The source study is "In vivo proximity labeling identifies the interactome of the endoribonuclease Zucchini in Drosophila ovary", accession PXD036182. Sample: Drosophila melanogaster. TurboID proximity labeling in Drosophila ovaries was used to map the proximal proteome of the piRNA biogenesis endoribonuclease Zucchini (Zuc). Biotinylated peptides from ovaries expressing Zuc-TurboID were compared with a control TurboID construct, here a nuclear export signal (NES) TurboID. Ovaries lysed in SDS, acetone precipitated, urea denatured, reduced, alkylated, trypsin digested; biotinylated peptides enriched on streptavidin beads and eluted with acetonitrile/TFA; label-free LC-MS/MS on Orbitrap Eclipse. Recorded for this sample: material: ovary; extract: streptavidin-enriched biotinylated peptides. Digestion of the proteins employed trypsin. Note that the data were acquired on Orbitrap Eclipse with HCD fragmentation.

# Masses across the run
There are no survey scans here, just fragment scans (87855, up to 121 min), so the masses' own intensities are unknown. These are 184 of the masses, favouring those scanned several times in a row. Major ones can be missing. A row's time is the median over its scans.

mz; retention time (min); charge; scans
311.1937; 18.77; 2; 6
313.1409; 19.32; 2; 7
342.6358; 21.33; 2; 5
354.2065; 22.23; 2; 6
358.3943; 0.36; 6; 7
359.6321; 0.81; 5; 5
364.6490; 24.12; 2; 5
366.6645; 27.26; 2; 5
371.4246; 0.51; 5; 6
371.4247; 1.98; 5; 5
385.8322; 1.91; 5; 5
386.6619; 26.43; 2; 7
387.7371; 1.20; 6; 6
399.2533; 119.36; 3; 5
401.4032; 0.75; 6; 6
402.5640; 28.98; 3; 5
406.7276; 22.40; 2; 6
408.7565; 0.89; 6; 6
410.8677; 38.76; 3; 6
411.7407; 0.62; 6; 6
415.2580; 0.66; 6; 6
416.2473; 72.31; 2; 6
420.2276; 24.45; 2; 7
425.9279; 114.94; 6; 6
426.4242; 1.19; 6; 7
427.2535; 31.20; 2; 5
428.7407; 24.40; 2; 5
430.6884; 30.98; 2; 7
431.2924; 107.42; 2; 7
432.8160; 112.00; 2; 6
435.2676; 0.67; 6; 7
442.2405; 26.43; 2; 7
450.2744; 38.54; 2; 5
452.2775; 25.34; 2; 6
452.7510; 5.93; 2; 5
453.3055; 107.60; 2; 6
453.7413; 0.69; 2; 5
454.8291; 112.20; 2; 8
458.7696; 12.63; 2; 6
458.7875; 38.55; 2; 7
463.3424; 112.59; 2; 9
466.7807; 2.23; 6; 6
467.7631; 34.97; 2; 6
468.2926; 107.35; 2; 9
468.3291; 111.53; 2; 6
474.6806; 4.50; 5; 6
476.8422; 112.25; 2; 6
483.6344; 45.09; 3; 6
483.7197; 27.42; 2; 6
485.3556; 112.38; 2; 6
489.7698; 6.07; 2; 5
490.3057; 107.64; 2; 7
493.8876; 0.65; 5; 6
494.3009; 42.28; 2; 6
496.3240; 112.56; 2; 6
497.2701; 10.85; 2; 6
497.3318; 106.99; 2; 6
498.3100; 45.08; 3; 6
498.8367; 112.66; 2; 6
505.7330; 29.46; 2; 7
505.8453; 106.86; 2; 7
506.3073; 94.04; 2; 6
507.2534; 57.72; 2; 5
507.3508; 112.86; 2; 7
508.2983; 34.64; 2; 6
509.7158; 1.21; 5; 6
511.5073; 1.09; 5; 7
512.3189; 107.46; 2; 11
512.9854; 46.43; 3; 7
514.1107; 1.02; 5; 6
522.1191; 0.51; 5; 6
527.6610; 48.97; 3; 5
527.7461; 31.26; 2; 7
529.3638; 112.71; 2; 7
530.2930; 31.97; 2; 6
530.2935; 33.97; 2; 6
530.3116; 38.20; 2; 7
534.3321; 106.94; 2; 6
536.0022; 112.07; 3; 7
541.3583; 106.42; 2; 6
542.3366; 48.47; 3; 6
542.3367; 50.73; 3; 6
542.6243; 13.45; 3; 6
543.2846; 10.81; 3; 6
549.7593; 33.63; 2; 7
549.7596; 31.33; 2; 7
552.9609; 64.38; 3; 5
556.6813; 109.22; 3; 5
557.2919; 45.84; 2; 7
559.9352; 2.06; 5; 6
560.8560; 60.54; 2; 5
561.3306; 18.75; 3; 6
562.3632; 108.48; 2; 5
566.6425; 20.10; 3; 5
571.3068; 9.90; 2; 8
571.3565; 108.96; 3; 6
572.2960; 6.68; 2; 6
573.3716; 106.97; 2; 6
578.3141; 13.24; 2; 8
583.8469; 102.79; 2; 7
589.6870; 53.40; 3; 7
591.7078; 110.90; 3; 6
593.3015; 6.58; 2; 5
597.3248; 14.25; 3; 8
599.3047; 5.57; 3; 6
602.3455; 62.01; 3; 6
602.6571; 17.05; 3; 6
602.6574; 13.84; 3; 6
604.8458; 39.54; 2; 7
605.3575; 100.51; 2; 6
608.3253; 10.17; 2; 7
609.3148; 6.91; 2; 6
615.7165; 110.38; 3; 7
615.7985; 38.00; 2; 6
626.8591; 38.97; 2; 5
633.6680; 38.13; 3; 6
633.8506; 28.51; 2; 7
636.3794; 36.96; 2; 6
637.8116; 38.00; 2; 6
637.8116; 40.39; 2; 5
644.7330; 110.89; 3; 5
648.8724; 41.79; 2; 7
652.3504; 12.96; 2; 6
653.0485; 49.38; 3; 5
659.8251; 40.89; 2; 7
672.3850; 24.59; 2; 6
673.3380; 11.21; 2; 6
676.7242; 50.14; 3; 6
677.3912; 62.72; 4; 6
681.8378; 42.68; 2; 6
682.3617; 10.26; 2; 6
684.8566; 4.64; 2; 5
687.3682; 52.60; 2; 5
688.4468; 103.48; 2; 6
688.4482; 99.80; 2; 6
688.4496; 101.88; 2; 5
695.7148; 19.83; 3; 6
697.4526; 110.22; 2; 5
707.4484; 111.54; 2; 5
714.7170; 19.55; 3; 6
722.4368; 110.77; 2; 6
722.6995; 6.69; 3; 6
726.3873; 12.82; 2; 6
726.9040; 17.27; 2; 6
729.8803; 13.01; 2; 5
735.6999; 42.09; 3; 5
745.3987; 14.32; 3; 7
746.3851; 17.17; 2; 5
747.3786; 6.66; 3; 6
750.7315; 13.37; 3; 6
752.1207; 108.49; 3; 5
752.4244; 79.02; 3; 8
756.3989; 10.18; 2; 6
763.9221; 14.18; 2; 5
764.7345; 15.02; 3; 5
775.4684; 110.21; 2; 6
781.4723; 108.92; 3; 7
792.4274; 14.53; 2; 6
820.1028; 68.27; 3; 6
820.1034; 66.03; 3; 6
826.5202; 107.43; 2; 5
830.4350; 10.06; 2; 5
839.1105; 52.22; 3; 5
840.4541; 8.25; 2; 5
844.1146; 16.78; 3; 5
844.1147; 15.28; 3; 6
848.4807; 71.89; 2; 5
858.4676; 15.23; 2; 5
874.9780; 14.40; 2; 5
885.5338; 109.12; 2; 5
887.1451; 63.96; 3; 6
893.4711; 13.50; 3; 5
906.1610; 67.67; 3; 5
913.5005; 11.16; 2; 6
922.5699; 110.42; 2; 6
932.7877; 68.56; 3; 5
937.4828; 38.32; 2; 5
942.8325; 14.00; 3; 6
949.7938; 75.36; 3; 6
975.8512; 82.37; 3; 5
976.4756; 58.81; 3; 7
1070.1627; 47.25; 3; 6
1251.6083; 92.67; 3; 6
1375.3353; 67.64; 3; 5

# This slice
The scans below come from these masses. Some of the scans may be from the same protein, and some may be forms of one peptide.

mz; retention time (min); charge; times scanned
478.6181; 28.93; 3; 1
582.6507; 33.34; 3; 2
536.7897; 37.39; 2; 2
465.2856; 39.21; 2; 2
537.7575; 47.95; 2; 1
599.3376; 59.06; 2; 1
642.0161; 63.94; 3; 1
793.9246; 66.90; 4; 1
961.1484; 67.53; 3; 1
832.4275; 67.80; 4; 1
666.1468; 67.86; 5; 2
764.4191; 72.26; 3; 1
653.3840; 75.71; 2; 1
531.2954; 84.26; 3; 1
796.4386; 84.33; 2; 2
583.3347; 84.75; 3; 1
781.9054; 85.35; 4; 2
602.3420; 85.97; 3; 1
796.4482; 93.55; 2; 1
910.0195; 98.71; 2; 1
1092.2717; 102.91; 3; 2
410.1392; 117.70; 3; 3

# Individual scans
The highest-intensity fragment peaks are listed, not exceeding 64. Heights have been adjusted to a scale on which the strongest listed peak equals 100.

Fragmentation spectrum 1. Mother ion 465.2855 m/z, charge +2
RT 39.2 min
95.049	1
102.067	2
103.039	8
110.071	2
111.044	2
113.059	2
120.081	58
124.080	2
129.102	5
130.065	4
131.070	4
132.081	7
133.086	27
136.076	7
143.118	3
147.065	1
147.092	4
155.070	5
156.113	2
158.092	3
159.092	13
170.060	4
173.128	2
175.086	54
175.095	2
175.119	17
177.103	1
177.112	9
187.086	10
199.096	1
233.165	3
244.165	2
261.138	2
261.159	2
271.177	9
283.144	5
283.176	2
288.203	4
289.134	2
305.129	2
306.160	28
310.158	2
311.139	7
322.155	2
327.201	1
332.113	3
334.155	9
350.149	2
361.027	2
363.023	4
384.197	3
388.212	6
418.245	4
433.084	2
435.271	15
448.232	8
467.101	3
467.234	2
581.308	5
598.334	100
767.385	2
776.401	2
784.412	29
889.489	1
Match: unknown

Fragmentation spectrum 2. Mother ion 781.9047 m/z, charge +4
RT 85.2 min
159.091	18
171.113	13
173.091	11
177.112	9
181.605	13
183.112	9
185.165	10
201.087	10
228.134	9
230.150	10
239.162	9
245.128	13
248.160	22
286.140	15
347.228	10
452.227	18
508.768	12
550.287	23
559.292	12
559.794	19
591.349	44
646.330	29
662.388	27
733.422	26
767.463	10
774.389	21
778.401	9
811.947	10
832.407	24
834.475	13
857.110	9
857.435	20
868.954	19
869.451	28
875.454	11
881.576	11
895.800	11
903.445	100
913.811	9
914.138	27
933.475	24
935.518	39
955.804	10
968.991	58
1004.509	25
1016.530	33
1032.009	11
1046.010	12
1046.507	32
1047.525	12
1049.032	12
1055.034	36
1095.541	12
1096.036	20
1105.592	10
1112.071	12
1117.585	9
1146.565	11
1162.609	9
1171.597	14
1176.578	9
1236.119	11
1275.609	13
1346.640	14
Match: NRVFEWALTAAEDC[+57.0215]VTRAVTTAAPFVTK
Probability correct: 99%
Peak assignments: 248.16 is y2; 347.23 is y3; 591.35 is y5; 662.39 is y6; 733.42 is y7; 834.48 is y8; 935.52 is y9; 868.95 is y16++; 933.48 is y17++; 968.99 is y18++; 1004.51 is y19++; 1055.03 is y20++; 646.33 is b5; 832.41 is b6; 903.45 is b7; 452.23 is b7++; 1016.53 is b8; 508.77 is b8++; 1117.59 is b9; 559.29 is b9++; 1046.01 is b18++; 1095.54 is b19++; 230.15 is y2-H2O; 550.29 is b9-H2O++; 1171.60 is b10-NH3; 875.45 is a7; 171.11 is internal-AV; 173.09 is internal-TA; 201.09 is internal-AE; 245.13 is internal-PF; 159.09 is immonium W; 869.45 is y16++ isotope; 1096.04 is b19++ isotope

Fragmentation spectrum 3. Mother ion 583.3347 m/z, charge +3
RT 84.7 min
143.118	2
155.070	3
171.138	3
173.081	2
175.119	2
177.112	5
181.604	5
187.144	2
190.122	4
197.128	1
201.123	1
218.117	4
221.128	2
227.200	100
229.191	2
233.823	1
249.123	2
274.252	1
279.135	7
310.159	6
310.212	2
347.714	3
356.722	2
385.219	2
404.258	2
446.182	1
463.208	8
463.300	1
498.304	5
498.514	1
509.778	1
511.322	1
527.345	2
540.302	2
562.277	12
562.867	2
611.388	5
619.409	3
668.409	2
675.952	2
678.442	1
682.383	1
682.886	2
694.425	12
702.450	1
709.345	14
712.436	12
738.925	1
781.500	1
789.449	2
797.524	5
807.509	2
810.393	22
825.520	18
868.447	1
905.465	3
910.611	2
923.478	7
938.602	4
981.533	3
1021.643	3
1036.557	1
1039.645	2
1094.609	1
Match: RLDILTLLTFVC[+57.0215]QR
Probability correct: 99%
Peak assignments: 175.12 is y1; 463.21 is y3; 562.28 is y4; 709.35 is y5; 810.39 is y6; 923.48 is y7; 1036.56 is y8; 385.22 is b3; 498.30 is b4; 611.39 is b5; 712.44 is b6; 356.72 is b6++; 825.52 is b7; 938.60 is b8; 1039.65 is b9; 446.18 is y3-NH3; 905.47 is y7-H2O; 509.78 is y8-H2O++; 694.43 is b6-H2O; 347.71 is b6-H2O++; 807.51 is b7-H2O; 404.26 is b7-H2O++; 1021.64 is b9-H2O; 511.32 is b9-H2O++; 797.52 is a7; 910.61 is a8; 221.13 is internal-TF-CO; 249.12 is internal-TF

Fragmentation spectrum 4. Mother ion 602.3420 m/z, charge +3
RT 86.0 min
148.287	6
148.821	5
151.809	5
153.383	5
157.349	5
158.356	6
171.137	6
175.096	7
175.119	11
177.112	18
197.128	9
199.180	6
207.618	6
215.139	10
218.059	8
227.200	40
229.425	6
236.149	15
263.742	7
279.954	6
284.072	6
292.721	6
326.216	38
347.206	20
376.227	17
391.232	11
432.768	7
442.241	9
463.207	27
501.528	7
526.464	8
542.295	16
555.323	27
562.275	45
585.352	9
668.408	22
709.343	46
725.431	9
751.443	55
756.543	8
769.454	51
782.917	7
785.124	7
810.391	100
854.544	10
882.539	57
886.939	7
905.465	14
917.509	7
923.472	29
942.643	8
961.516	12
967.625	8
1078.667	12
Against scan 3, this peptide measures about 57.02 Da heavier. Recurring here: that scan's y1, y3, y4, y5, y6 and y7. Moved by the same mass: that scan's b3 to 442.24, b4 to 555.32, b5 to 668.41, b6 to 769.45, b7 to 882.54.
Match: [+57.0215]-RLDILTLLTFVC[+57.0215]QR
Probability correct: 55%
Close rivals: RLD[+57.0215]ILTLLTFVC[+57.0215]QR, 5%
Peak assignments (top candidate): 175.12 is y1; 463.21 is y3; 562.28 is y4; 709.34 is y5; 810.39 is y6; 923.47 is y7; 442.24 is b3; 555.32 is b4; 668.41 is b5; 769.45 is b6; 882.54 is b7; 905.47 is y7-H2O; 751.44 is b6-H2O; 376.23 is b6-H2O++; 432.77 is b7-H2O++; 1078.67 is b9-H2O; 854.54 is a7; 197.13 is internal-LT-H2O; 215.14 is internal-LT

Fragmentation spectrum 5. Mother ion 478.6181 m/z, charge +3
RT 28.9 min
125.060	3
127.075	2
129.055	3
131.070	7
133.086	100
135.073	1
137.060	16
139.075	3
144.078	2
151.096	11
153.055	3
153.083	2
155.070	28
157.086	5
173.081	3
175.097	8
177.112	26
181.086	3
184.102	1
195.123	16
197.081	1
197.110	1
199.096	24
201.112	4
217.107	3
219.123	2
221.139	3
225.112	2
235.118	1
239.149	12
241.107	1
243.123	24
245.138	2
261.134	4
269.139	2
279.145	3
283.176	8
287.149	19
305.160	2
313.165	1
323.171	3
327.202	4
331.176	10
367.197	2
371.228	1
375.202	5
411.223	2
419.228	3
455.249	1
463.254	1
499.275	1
Match: unassigned

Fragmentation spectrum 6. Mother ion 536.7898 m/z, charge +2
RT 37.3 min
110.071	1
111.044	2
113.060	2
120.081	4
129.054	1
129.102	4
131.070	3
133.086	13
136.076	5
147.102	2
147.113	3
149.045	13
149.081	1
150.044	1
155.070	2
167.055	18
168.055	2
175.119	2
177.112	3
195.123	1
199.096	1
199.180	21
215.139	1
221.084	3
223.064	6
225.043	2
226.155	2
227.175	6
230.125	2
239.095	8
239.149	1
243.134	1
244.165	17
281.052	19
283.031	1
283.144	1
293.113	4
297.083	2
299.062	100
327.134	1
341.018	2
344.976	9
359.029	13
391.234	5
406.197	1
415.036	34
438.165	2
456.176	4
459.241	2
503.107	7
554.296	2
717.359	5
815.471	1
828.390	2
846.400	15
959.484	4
Match: LLEYYFPK
Probability correct: 99%
Peak assignments: 147.11 is y1; 244.17 is y2; 391.23 is y3; 554.30 is y4; 717.36 is y5; 846.40 is y6; 959.48 is y7; 227.18 is b2; 129.10 is y1-H2O; 226.16 is y2-H2O; 828.39 is y6-H2O; 199.18 is a2; 406.20 is internal-LEY; 438.17 is internal-EYY-H2O; 456.18 is internal-EYY; 120.08 is immonium F; 136.08 is immonium Y

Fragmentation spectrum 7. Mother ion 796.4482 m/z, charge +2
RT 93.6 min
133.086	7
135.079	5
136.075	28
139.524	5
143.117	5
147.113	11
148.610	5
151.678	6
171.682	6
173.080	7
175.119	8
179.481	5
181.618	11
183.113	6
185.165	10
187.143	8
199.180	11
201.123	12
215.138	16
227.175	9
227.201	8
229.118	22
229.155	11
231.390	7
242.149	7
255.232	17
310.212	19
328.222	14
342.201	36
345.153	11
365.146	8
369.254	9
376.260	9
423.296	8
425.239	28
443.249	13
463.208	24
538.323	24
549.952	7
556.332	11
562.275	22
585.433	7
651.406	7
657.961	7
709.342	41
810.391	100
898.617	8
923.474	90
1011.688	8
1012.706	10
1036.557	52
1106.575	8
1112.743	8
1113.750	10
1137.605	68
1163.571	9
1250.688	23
Against scan 3, this peptide measures about 156.10 Da lighter. The peaks in common include that scan's y1, y3, y4, y5, y6, y7 and y8. Shifted by that mass: scan 3's b3 to 229.12 (b2 here), b4 to 342.20 (b3 here), b6 to 556.33 (b5 here).
Match: LDILTLLTFVC[+57.0215]QR
Probability correct: 99%
Peak assignments: 175.12 is y1; 463.21 is y3; 562.28 is y4; 709.34 is y5; 810.39 is y6; 923.47 is y7; 1036.56 is y8; 1137.61 is y9; 1250.69 is y10; 229.12 is b2; 342.20 is b3; 556.33 is b5; 538.32 is b5-H2O; 651.41 is b6-H2O; 201.12 is a2; 187.14 is internal-LT-CO; 199.18 is internal-IL-CO; 215.14 is internal-LT; 227.18 is internal-IL; 310.21 is internal-ILT-H2O; 328.22 is internal-ILT; 443.25 is internal-DILT

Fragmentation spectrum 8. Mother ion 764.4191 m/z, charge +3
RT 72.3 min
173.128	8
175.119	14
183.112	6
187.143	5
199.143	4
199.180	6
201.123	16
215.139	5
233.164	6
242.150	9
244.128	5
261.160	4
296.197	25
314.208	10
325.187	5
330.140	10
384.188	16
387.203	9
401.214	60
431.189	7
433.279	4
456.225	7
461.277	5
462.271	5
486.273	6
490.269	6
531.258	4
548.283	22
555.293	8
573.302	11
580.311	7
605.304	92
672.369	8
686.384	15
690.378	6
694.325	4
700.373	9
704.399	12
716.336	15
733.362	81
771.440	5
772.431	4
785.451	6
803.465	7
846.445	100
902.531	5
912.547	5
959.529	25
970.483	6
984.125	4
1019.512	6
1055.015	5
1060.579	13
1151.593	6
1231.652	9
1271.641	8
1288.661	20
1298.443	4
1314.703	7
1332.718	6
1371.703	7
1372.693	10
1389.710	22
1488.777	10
Match: LSLFGSVVVTGGNTLLQGFPER
Probability correct: 99%
Peak assignments: 175.12 is y1; 401.21 is y3; 548.28 is y4; 605.30 is y5; 733.36 is y6; 846.45 is y7; 959.53 is y8; 1060.58 is y9; 1288.66 is y12; 1389.71 is y13; 1488.78 is y14; 201.12 is b2; 314.21 is b3; 461.28 is b4; 704.40 is b7; 803.47 is b8; 902.53 is b9; 1332.72 is b14; 384.19 is y3-NH3; 531.26 is y4-NH3; 716.34 is y6-NH3; 1271.64 is y12-NH3; 1371.70 is y13-H2O; 1372.69 is y13-NH3; 183.11 is b2-H2O; 296.20 is b3-H2O; 686.38 is b7-H2O; 785.45 is b8-H2O; 1314.70 is b14-H2O; 173.13 is a2; 433.28 is a4; 187.14 is internal-TL-CO; 199.14 is internal-VV; 215.14 is internal-TL; 233.16 is internal-LF-CO; 242.15 is internal-LQ; 244.13 is internal-GSV; 261.16 is internal-LF; 330.14 is internal-TGGN; 431.19 is internal-GFPE

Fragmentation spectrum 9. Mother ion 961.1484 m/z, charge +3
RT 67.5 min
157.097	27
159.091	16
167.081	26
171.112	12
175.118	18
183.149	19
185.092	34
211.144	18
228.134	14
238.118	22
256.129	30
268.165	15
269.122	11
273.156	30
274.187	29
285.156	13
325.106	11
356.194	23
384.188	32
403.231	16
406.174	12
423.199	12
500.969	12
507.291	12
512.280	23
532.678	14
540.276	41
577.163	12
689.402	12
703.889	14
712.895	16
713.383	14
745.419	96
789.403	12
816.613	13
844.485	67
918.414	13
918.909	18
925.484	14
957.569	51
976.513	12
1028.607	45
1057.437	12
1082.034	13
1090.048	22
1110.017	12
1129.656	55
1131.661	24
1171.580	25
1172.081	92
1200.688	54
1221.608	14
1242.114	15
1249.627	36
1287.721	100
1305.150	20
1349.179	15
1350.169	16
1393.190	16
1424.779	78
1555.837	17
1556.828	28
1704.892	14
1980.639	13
Match: PSAQGVYNNTFFMHSATALVGSVVEVR
Probability correct: 99%
Peak assignments: 175.12 is y1; 274.19 is y2; 403.23 is y3; 745.42 is y7; 844.49 is y8; 957.57 is y9; 1028.61 is y10; 1129.66 is y11; 1200.69 is y12; 1287.72 is y13; 1424.78 is y14; 712.90 is y14++; 1555.84 is y15; 925.48 is y17++; 1090.05 is y20++; 1171.58 is y21++; 1249.63 is y23++; 1349.18 is y25++; 185.09 is b2; 256.13 is b3; 384.19 is b4; 540.28 is b6; 703.89 is y14-H2O++; 1305.15 is y24-NH3++; 167.08 is b2-H2O; 238.12 is b3-H2O; 423.20 is b5-H2O; 918.41 is b17-H2O++; 918.91 is b17-NH3++; 157.10 is a2; 228.13 is a3; 356.19 is a4; 512.28 is a6; 285.16 is internal-QGV; 1556.83 is y15 isotope

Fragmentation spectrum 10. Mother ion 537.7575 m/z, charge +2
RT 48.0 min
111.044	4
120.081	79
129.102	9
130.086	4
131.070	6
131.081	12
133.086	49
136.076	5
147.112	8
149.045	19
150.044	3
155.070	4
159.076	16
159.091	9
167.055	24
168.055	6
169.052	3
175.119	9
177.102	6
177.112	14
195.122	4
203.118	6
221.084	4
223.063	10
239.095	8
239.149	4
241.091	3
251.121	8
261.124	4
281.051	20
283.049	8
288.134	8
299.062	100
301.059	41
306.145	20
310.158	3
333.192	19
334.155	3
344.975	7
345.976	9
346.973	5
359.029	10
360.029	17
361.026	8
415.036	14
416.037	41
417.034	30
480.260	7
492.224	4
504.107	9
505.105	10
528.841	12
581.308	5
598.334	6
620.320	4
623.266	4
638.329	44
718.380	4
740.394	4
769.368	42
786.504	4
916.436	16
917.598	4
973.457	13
Match: TGFMGTFWK
Probability correct: 99%
Peak assignments: 147.11 is y1; 333.19 is y2; 480.26 is y3; 581.31 is y4; 638.33 is y5; 769.37 is y6; 916.44 is y7; 973.46 is y8; 159.08 is b2; 306.15 is b3; 129.10 is y1-H2O; 130.09 is y1-NH3; 620.32 is y5-H2O; 288.13 is b3-H2O; 131.08 is a2; 492.22 is internal-GTFW; 120.08 is immonium F; 159.09 is immonium W

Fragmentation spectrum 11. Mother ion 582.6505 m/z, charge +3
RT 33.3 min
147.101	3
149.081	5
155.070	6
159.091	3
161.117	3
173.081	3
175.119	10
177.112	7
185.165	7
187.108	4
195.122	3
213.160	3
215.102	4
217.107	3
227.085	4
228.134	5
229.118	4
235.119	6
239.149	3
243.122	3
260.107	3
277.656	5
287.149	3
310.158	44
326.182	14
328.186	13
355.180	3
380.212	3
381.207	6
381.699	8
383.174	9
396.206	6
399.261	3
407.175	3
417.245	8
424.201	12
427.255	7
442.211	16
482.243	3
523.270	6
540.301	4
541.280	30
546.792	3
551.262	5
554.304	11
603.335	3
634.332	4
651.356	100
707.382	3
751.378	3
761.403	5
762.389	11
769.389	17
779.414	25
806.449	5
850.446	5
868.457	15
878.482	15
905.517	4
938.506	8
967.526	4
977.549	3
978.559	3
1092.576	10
Match: SK[+226.0776]VIDVVQPHLER
Probability correct: 75%
Peak assignments: 175.12 is y1; 417.25 is y3; 554.30 is y4; 277.66 is y4++; 651.36 is y5; 326.18 is y5++; 779.41 is y6; 878.48 is y7; 977.55 is y8; 1092.58 is y9; 546.79 is y9++; 603.34 is y10++; 442.21 is b2; 541.28 is b3; 769.39 is b5; 868.46 is b6; 967.53 is b7; 634.33 is y5-NH3; 761.40 is y6-H2O; 762.39 is y6-NH3; 381.21 is y6-H2O++; 381.70 is y6-NH3++; 424.20 is b2-H2O; 523.27 is b3-H2O; 751.38 is b5-H2O; 850.45 is b6-H2O; 185.17 is internal-VI-CO; 187.11 is internal-DV-CO; 213.16 is internal-VI; 215.10 is internal-DV; 228.13 is internal-VQ; 229.12 is internal-ID; 235.12 is internal-PH; 328.19 is internal-VID; 427.26 is internal-VIDV; 978.56 is y8 isotope

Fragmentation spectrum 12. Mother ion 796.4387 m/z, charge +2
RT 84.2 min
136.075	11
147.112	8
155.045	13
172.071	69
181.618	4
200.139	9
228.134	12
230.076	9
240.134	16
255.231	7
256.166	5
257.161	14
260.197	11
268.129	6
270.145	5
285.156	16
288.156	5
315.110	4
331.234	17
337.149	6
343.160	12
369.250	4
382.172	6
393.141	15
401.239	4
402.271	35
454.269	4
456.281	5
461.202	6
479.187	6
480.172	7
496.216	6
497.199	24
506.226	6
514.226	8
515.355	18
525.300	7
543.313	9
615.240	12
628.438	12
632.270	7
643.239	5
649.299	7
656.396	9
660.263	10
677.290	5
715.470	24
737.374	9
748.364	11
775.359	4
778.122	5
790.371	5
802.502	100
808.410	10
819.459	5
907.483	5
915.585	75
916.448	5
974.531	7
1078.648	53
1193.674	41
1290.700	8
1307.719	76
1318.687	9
Match: GNINDYLSSLIAALK
Probability correct: 99%
Peak assignments: 147.11 is y1; 260.20 is y2; 331.23 is y3; 402.27 is y4; 515.36 is y5; 628.44 is y6; 715.47 is y7; 802.50 is y8; 915.59 is y9; 1078.65 is y10; 1193.67 is y11; 1307.72 is y12; 172.07 is b2; 285.16 is b3; 514.23 is b5; 677.29 is b6; 790.37 is b7; 1290.70 is y12-NH3; 155.05 is b2-NH3; 268.13 is b3-NH3; 382.17 is b4-NH3; 496.22 is b5-H2O; 497.20 is b5-NH3; 660.26 is b6-NH3; 257.16 is a3; 200.14 is internal-NI-CO; 228.13 is internal-NI; 230.08 is internal-ND; 256.17 is internal-IAA; 270.15 is internal-LSS-H2O; 288.16 is internal-LSS; 343.16 is internal-IND; 369.25 is internal-LIAA; 393.14 is internal-NDY; 401.24 is internal-LSSL; 506.23 is internal-INDY; 136.08 is immonium Y

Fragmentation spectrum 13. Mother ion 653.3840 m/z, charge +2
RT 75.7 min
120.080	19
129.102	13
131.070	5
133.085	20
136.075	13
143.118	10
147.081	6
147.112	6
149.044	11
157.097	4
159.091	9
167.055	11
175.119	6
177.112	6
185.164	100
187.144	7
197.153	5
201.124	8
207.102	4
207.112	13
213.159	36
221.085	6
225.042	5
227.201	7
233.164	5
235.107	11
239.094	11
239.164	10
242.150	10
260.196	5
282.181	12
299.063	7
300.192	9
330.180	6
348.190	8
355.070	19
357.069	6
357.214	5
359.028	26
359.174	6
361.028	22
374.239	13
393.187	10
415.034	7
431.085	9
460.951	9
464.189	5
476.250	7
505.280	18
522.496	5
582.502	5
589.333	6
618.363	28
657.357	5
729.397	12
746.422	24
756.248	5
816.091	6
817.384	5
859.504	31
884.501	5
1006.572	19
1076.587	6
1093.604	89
Match: VISFLQLMNLK
Probability correct: 99%
Peak assignments: 147.11 is y1; 260.20 is y2; 374.24 is y3; 505.28 is y4; 618.36 is y5; 746.42 is y6; 859.50 is y7; 1006.57 is y8; 1093.60 is y9; 213.16 is b2; 300.19 is b3; 129.10 is y1-H2O; 357.21 is y3-NH3; 729.40 is y6-NH3; 1076.59 is y9-NH3; 282.18 is b3-H2O; 185.16 is a2; 201.12 is internal-IS; 207.11 is internal-SF-CO; 235.11 is internal-SF; 242.15 is internal-LQ; 330.18 is internal-ISF-H2O; 348.19 is internal-ISF; 359.17 is internal-LMN; 476.25 is internal-SFLQ; 120.08 is immonium F

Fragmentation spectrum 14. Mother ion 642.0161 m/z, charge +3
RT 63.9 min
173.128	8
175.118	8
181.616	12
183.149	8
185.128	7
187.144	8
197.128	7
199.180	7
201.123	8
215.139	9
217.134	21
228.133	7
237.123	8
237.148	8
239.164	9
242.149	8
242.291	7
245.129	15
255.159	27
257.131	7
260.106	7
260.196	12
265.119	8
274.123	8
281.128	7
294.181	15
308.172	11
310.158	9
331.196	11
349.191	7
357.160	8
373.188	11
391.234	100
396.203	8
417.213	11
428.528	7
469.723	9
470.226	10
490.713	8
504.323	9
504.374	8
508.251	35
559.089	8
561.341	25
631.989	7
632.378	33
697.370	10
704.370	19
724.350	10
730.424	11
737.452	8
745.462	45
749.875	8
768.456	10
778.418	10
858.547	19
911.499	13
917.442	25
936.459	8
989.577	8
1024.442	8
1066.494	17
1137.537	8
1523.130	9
Match: AHVEAPVSGSMILAGIMLK
Probability correct: 99%
Peak assignments: 260.20 is y2; 391.23 is y3; 504.32 is y4; 561.34 is y5; 632.38 is y6; 745.46 is y7; 858.55 is y8; 989.58 is y9; 308.17 is b3; 508.25 is b5; 704.37 is b7; 396.20 is b8++; 1066.49 is b11; 917.44 is b10-H2O; 185.13 is internal-LA; 197.13 is internal-PV; 217.13 is internal-MI-CO; 242.15 is internal-LAG; 245.13 is internal-MI; 373.19 is internal-AGIM

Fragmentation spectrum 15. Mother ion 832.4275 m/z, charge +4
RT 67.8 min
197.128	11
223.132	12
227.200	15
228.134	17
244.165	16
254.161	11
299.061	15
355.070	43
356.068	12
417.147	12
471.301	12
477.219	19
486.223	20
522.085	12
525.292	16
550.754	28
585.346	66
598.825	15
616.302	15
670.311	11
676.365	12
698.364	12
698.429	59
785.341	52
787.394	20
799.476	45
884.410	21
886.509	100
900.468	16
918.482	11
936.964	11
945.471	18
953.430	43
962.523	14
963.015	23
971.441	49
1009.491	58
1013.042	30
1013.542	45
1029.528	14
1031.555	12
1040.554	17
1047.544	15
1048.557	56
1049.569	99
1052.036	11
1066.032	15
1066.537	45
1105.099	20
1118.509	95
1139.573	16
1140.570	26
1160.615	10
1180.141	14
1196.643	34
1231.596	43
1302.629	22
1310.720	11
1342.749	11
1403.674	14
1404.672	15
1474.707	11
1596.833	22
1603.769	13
Match: RPETADDVSFIATAQKSAELFYSTINARPK
Probability correct: 99%
Peak assignments: 244.17 is y2; 471.30 is y4; 585.35 is y5; 698.43 is y6; 799.48 is y7; 886.51 is y8; 1049.57 is y9; 525.29 is y9++; 1196.64 is y10; 598.83 is y10++; 1596.83 is y14; 962.52 is y17++; 1013.04 is y18++; 1048.56 is y19++; 1105.10 is y20++; 254.16 is b2; 670.31 is b6; 785.34 is b7; 884.41 is b8; 971.44 is b9; 486.22 is b9++; 1118.51 is b10; 1231.60 is b11; 616.30 is b11++; 1302.63 is b12; 1403.67 is b13; 1474.71 is b14; 1009.49 is b19++; 1066.03 is b20++; 1139.57 is b21++; 1031.56 is y9-H2O; 918.48 is y16-NH3++; 953.43 is b9-H2O; 477.22 is b9-H2O++; 550.75 is b10-H2O++; 228.13 is internal-IN; 1013.54 is y18++ isotope; 1404.67 is b13 isotope

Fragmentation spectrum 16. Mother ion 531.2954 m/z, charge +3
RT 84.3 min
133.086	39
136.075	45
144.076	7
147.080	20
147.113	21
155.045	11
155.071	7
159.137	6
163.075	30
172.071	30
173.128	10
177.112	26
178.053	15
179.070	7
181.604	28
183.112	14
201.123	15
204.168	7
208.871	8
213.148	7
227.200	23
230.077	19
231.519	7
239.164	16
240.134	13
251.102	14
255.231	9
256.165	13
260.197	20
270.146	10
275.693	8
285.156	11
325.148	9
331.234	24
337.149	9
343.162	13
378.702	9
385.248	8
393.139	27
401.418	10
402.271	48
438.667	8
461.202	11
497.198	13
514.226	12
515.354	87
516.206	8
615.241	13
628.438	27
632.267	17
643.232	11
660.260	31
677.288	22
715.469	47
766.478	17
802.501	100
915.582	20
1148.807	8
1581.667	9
The same neutral mass as scan 12, in a different charge state and at about the same time. Recurring here: scan 12's y2, y3, y4, y5, y6, y7, y8 and y9.
Match: GNINDYLSSLIAALK
Probability correct: 99%
Peak assignments: 147.11 is y1; 260.20 is y2; 331.23 is y3; 402.27 is y4; 515.35 is y5; 628.44 is y6; 715.47 is y7; 802.50 is y8; 915.58 is y9; 172.07 is b2; 285.16 is b3; 514.23 is b5; 677.29 is b6; 385.25 is y4-NH3; 155.05 is b2-NH3; 497.20 is b5-NH3; 660.26 is b6-NH3; 144.08 is a2; 173.13 is internal-LS-CO; 183.11 is internal-LS-H2O; 201.12 is internal-LS; 230.08 is internal-ND; 256.17 is internal-IAA; 343.16 is internal-IND; 393.14 is internal-NDY; 136.08 is immonium Y

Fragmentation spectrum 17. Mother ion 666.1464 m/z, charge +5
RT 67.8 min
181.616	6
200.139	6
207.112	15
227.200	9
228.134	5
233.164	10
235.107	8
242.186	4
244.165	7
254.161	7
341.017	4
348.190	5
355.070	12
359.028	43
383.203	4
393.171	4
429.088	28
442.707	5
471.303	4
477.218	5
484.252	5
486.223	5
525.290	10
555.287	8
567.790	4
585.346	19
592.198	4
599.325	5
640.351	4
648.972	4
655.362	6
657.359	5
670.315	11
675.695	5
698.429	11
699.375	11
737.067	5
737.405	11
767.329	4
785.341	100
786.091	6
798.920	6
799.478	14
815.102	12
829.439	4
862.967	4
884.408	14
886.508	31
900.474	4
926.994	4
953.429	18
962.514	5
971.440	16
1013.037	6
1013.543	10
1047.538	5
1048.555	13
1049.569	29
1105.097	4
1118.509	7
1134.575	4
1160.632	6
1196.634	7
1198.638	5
Same neutral mass as scan 15, at another charge and at about the same time. Shared peaks include scan 15's y8, y9, y9++, y10, y17++, y18++, y19++ and y20++.
Match: RPETADDVSFIATAQKSAELFYSTINARPK
Probability correct: 99%
Peak assignments: 244.17 is y2; 471.30 is y4; 585.35 is y5; 698.43 is y6; 799.48 is y7; 886.51 is y8; 1049.57 is y9; 525.29 is y9++; 1196.63 is y10; 655.36 is y11++; 798.92 is y14++; 862.97 is y15++; 926.99 is y16++; 962.51 is y17++; 1013.04 is y18++; 675.70 is y18+++; 1048.56 is y19++; 699.38 is y19+++; 1105.10 is y20++; 737.07 is y20+++; 786.09 is y21+++; 815.10 is y22+++; 254.16 is b2; 383.20 is b3; 484.25 is b4; 555.29 is b5; 670.32 is b6; 785.34 is b7; 393.17 is b7++; 884.41 is b8; 442.71 is b8++; 971.44 is b9; 486.22 is b9++; 1118.51 is b10; 767.33 is b7-H2O; 953.43 is b9-H2O; 477.22 is b9-H2O++; 200.14 is internal-IN-CO; 207.11 is internal-SF-CO; 228.13 is internal-IN; 235.11 is internal-SF; 348.19 is internal-SFI; 737.41 is y20+++ isotope; 1013.54 is y18++ isotope

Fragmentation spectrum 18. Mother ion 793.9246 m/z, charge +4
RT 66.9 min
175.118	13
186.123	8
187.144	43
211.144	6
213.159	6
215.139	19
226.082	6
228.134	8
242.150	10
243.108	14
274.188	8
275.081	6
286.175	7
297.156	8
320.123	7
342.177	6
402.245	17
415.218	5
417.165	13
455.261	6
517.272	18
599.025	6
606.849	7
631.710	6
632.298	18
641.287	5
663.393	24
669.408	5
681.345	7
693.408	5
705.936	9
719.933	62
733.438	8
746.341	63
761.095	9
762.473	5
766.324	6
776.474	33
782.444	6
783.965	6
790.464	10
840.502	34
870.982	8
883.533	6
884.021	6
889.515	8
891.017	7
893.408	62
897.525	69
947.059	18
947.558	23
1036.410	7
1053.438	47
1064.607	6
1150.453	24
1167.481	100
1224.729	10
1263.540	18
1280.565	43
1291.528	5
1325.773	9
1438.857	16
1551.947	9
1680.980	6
Match: TIAETAKIREVLIIQNVLNC[+57.0215]FNDDQVR
Probability correct: 99%
Peak assignments: 175.12 is y1; 274.19 is y2; 402.25 is y3; 517.27 is y4; 632.30 is y5; 746.34 is y6; 893.41 is y7; 1053.44 is y8; 1167.48 is y9; 1280.57 is y10; 215.14 is b2; 286.18 is b3; 415.22 is b4; 606.85 is b11++; 1325.77 is b12; 663.39 is b12++; 1438.86 is b13; 719.93 is b13++; 1551.95 is b14; 776.47 is b14++; 840.50 is b15++; 897.53 is b16++; 947.06 is b17++; 631.71 is b17+++; 669.41 is b18+++; 1036.41 is y8-NH3; 1150.45 is y9-NH3; 1263.54 is y10-NH3; 187.14 is a2; 213.16 is internal-VL; 228.13 is internal-LN; 242.15 is internal-IQ; 243.11 is internal-QN; 275.08 is internal-NC[+57.0215]; 342.18 is internal-QNV; 455.26 is internal-IQNV; 947.56 is b17++ isotope

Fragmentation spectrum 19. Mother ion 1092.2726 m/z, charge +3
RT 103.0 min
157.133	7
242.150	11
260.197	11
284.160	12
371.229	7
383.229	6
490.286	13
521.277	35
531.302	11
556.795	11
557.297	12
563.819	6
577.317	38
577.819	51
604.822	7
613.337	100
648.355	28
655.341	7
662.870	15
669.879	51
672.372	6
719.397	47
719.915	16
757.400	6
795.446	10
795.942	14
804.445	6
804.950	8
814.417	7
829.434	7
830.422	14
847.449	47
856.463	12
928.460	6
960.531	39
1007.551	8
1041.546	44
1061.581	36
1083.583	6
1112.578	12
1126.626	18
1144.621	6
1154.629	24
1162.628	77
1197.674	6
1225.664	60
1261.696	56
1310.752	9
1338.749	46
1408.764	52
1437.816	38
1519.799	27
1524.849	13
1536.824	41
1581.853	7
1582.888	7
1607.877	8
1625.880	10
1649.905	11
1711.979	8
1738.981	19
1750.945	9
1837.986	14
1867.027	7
Match: LNFRPEVGQIALVSTIQFVTTLQAASTELK
Probability correct: 99%
Peak assignments: 260.20 is y2; 490.29 is y4; 577.32 is y5; 648.36 is y6; 719.40 is y7; 847.45 is y8; 960.53 is y9; 1061.58 is y10; 1162.63 is y11; 1261.70 is y12; 1408.76 is y13; 1536.82 is y14; 1649.91 is y15; 1750.95 is y16; 1837.99 is y17; 531.30 is b4; 757.40 is b6; 856.46 is b7; 1041.55 is b9; 521.28 is b9++; 1154.63 is b10; 577.82 is b10++; 1225.66 is b11; 613.34 is b11++; 1338.75 is b12; 669.88 is b12++; 1437.82 is b13; 1524.85 is b14; 1738.98 is b16; 1867.03 is b17; 1007.55 is b18++; 371.23 is y3-H2O; 829.43 is y8-H2O; 830.42 is y8-NH3; 1144.62 is y11-H2O; 1519.80 is y14-NH3; 604.82 is b11-NH3++; 1607.88 is b15-H2O; 804.45 is b15-H2O++; 1126.63 is a10; 1197.67 is a11; 1310.75 is a12; 242.15 is internal-QI; 804.95 is b15-H2O++ isotope

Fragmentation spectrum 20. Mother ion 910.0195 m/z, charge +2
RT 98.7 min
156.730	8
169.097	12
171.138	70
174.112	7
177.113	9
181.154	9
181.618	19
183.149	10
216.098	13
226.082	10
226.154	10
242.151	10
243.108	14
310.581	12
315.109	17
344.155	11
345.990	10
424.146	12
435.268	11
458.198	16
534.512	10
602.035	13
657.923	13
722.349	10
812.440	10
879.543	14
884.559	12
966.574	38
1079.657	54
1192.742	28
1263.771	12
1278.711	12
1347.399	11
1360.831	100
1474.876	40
Match: TNQNPAILSFAILFLR isolated at M+1
Probability correct: 99%
Peak assignments: 435.27 is y3; 879.54 is y7; 966.57 is y8; 1079.66 is y9; 1192.74 is y10; 1263.77 is y11; 1360.83 is y12; 1474.88 is y13; 216.10 is b2; 344.16 is b3; 458.20 is b4; 722.35 is b7-NH3; 169.10 is internal-PA; 243.11 is internal-NQ

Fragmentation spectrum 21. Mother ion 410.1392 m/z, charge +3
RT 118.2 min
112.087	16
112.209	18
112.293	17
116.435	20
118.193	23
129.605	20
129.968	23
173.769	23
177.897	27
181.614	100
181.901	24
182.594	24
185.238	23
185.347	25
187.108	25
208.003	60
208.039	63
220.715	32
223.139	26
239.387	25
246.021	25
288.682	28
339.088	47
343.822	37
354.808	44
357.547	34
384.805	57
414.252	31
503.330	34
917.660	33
Match: not identified

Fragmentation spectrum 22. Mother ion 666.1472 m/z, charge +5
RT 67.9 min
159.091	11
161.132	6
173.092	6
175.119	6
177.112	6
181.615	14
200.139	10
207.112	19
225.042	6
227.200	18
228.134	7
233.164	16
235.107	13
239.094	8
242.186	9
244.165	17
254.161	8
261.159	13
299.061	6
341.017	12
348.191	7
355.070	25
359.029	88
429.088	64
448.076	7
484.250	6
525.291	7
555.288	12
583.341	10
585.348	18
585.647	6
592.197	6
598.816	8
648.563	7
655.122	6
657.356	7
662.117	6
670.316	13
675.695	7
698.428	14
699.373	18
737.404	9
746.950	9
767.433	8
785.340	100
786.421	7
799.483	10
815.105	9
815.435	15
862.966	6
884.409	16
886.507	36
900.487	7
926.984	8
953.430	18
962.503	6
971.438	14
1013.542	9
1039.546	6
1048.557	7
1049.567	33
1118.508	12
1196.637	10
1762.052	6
Same precursor as scan 17 and at about the same time. Recurring here: that scan's y9, y9++, y10, y15++, y18+++, y19++, y19+++ and y22+++.
Match: RPETADDVSFIATAQKSAELFYSTINARPK
Probability correct: 99%
Peak assignments: 244.17 is y2; 585.35 is y5; 698.43 is y6; 799.48 is y7; 886.51 is y8; 1049.57 is y9; 525.29 is y9++; 1196.64 is y10; 598.82 is y10++; 862.97 is y15++; 675.70 is y18+++; 1048.56 is y19++; 699.37 is y19+++; 815.11 is y22+++; 254.16 is b2; 484.25 is b4; 555.29 is b5; 670.32 is b6; 785.34 is b7; 884.41 is b8; 971.44 is b9; 1118.51 is b10; 1039.55 is y19-H2O++; 953.43 is b9-H2O; 173.09 is internal-TA; 200.14 is internal-IN-CO; 207.11 is internal-SF-CO; 228.13 is internal-IN; 233.16 is internal-FI-CO; 235.11 is internal-SF; 261.16 is internal-FI; 348.19 is internal-SFI; 815.44 is y22+++ isotope

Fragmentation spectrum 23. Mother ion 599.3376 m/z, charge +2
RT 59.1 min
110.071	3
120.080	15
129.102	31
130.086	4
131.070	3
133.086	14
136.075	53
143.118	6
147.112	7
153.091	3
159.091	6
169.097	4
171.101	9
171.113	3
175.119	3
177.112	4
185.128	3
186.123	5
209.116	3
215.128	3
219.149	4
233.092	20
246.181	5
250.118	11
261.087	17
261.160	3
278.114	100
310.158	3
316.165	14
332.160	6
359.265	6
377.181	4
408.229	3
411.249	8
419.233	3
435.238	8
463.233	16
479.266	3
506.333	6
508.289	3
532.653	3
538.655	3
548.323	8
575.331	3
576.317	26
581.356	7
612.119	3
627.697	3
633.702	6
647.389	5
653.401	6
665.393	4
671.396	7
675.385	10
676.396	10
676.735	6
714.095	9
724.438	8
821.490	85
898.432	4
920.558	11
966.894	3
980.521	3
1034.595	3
Match: YNVPAFFLVK
Probability correct: 99%
Peak assignments: 147.11 is y1; 246.18 is y2; 359.27 is y3; 506.33 is y4; 653.40 is y5; 724.44 is y6; 821.49 is y7; 411.25 is y7++; 920.56 is y8; 1034.60 is y9; 278.11 is b2; 377.18 is b3; 129.10 is y1-H2O; 130.09 is y1-NH3; 261.09 is b2-NH3; 250.12 is a2; 169.10 is internal-PA; 261.16 is internal-FL; 316.17 is internal-PAF; 408.23 is internal-FFL; 463.23 is internal-PAFF; 479.27 is internal-AFFL; 576.32 is internal-PAFFL; 675.39 is internal-PAFFLV; 120.08 is immonium F; 136.08 is immonium Y

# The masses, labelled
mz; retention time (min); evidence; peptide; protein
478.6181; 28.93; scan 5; no label; -
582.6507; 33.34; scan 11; SK[+226.0776]VIDVVQPHLER (uncertain); Lsd-2, if the peptide is right
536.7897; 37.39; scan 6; LLEYYFPK; Lsd-2
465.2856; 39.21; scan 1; no label; -
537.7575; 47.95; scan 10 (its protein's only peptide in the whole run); TGFMGTFWK; ksh (rests on one peptide)
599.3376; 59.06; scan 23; YNVPAFFLVK; Bap55
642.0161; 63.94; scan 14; AHVEAPVSGSMILAGIMLK; mt:ND4
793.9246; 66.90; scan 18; TIAETAKIREVLIIQNVLNC[+57.0215]FNDDQVR; Capr
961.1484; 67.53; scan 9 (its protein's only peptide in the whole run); PSAQGVYNNTFFMHSATALVGSVVEVR; Atx2 (rests on one peptide)
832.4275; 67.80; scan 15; RPETADDVSFIATAQKSAELFYSTINARPK; Capr
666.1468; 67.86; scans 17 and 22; RPETADDVSFIATAQKSAELFYSTINARPK; Capr
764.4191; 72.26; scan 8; LSLFGSVVVTGGNTLLQGFPER; Bap55
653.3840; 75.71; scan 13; VISFLQLMNLK; mt:ND4
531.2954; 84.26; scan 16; GNINDYLSSLIAALK; Lsd-2
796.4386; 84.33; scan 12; GNINDYLSSLIAALK; Lsd-2
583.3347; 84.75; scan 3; RLDILTLLTFVC[+57.0215]QR; Drice
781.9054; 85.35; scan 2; NRVFEWALTAAEDC[+57.0215]VTRAVTTAAPFVTK; Lsd-2
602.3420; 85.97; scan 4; [+57.0215]-RLDILTLLTFVC[+57.0215]QR (uncertain); Drice, if the peptide is right
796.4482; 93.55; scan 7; LDILTLLTFVC[+57.0215]QR; Drice
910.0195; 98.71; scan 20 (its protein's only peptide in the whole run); TNQNPAILSFAILFLR isolated at M+1; Duox (rests on one peptide)
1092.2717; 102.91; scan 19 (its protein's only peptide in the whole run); LNFRPEVGQIALVSTIQFVTTLQAASTELK; Dph1 (rests on one peptide)
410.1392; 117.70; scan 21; no label; -

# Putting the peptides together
- Scans 2, 6, 12 and 16: 3 peptides of Lipid storage droplets surface-binding protein 2 (Lsd-2, Q9VXY7). These scans cover residues 67-94, 194-201 and 269-283 of its 352 residues. Scan 11 may belong here too.
- Scans 3 and 7: 2 peptides of Caspase drICE (Drice, O01382). These scans cover residues 281-294 of its 339 residues. Scan 4 may belong here too.
- Scans 8 and 23: 2 peptides of Brahma associated protein 55kD (Bap55, Q7K012). These scans cover residues 149-158 and 338-359 of its 425 residues.
- Scans 13 and 14: 2 peptides of NADH-ubiquinone oxidoreductase chain 4 (mt:ND4, P18931). These scans cover residues 207-225 and 234-244 of its 446 residues.
- Scans 15, 17, 18 and 22: 2 peptides of Caprin homolog (Capr, Q9I7D3). These scans cover residues 194-220 and 252-281 of its 961 residues.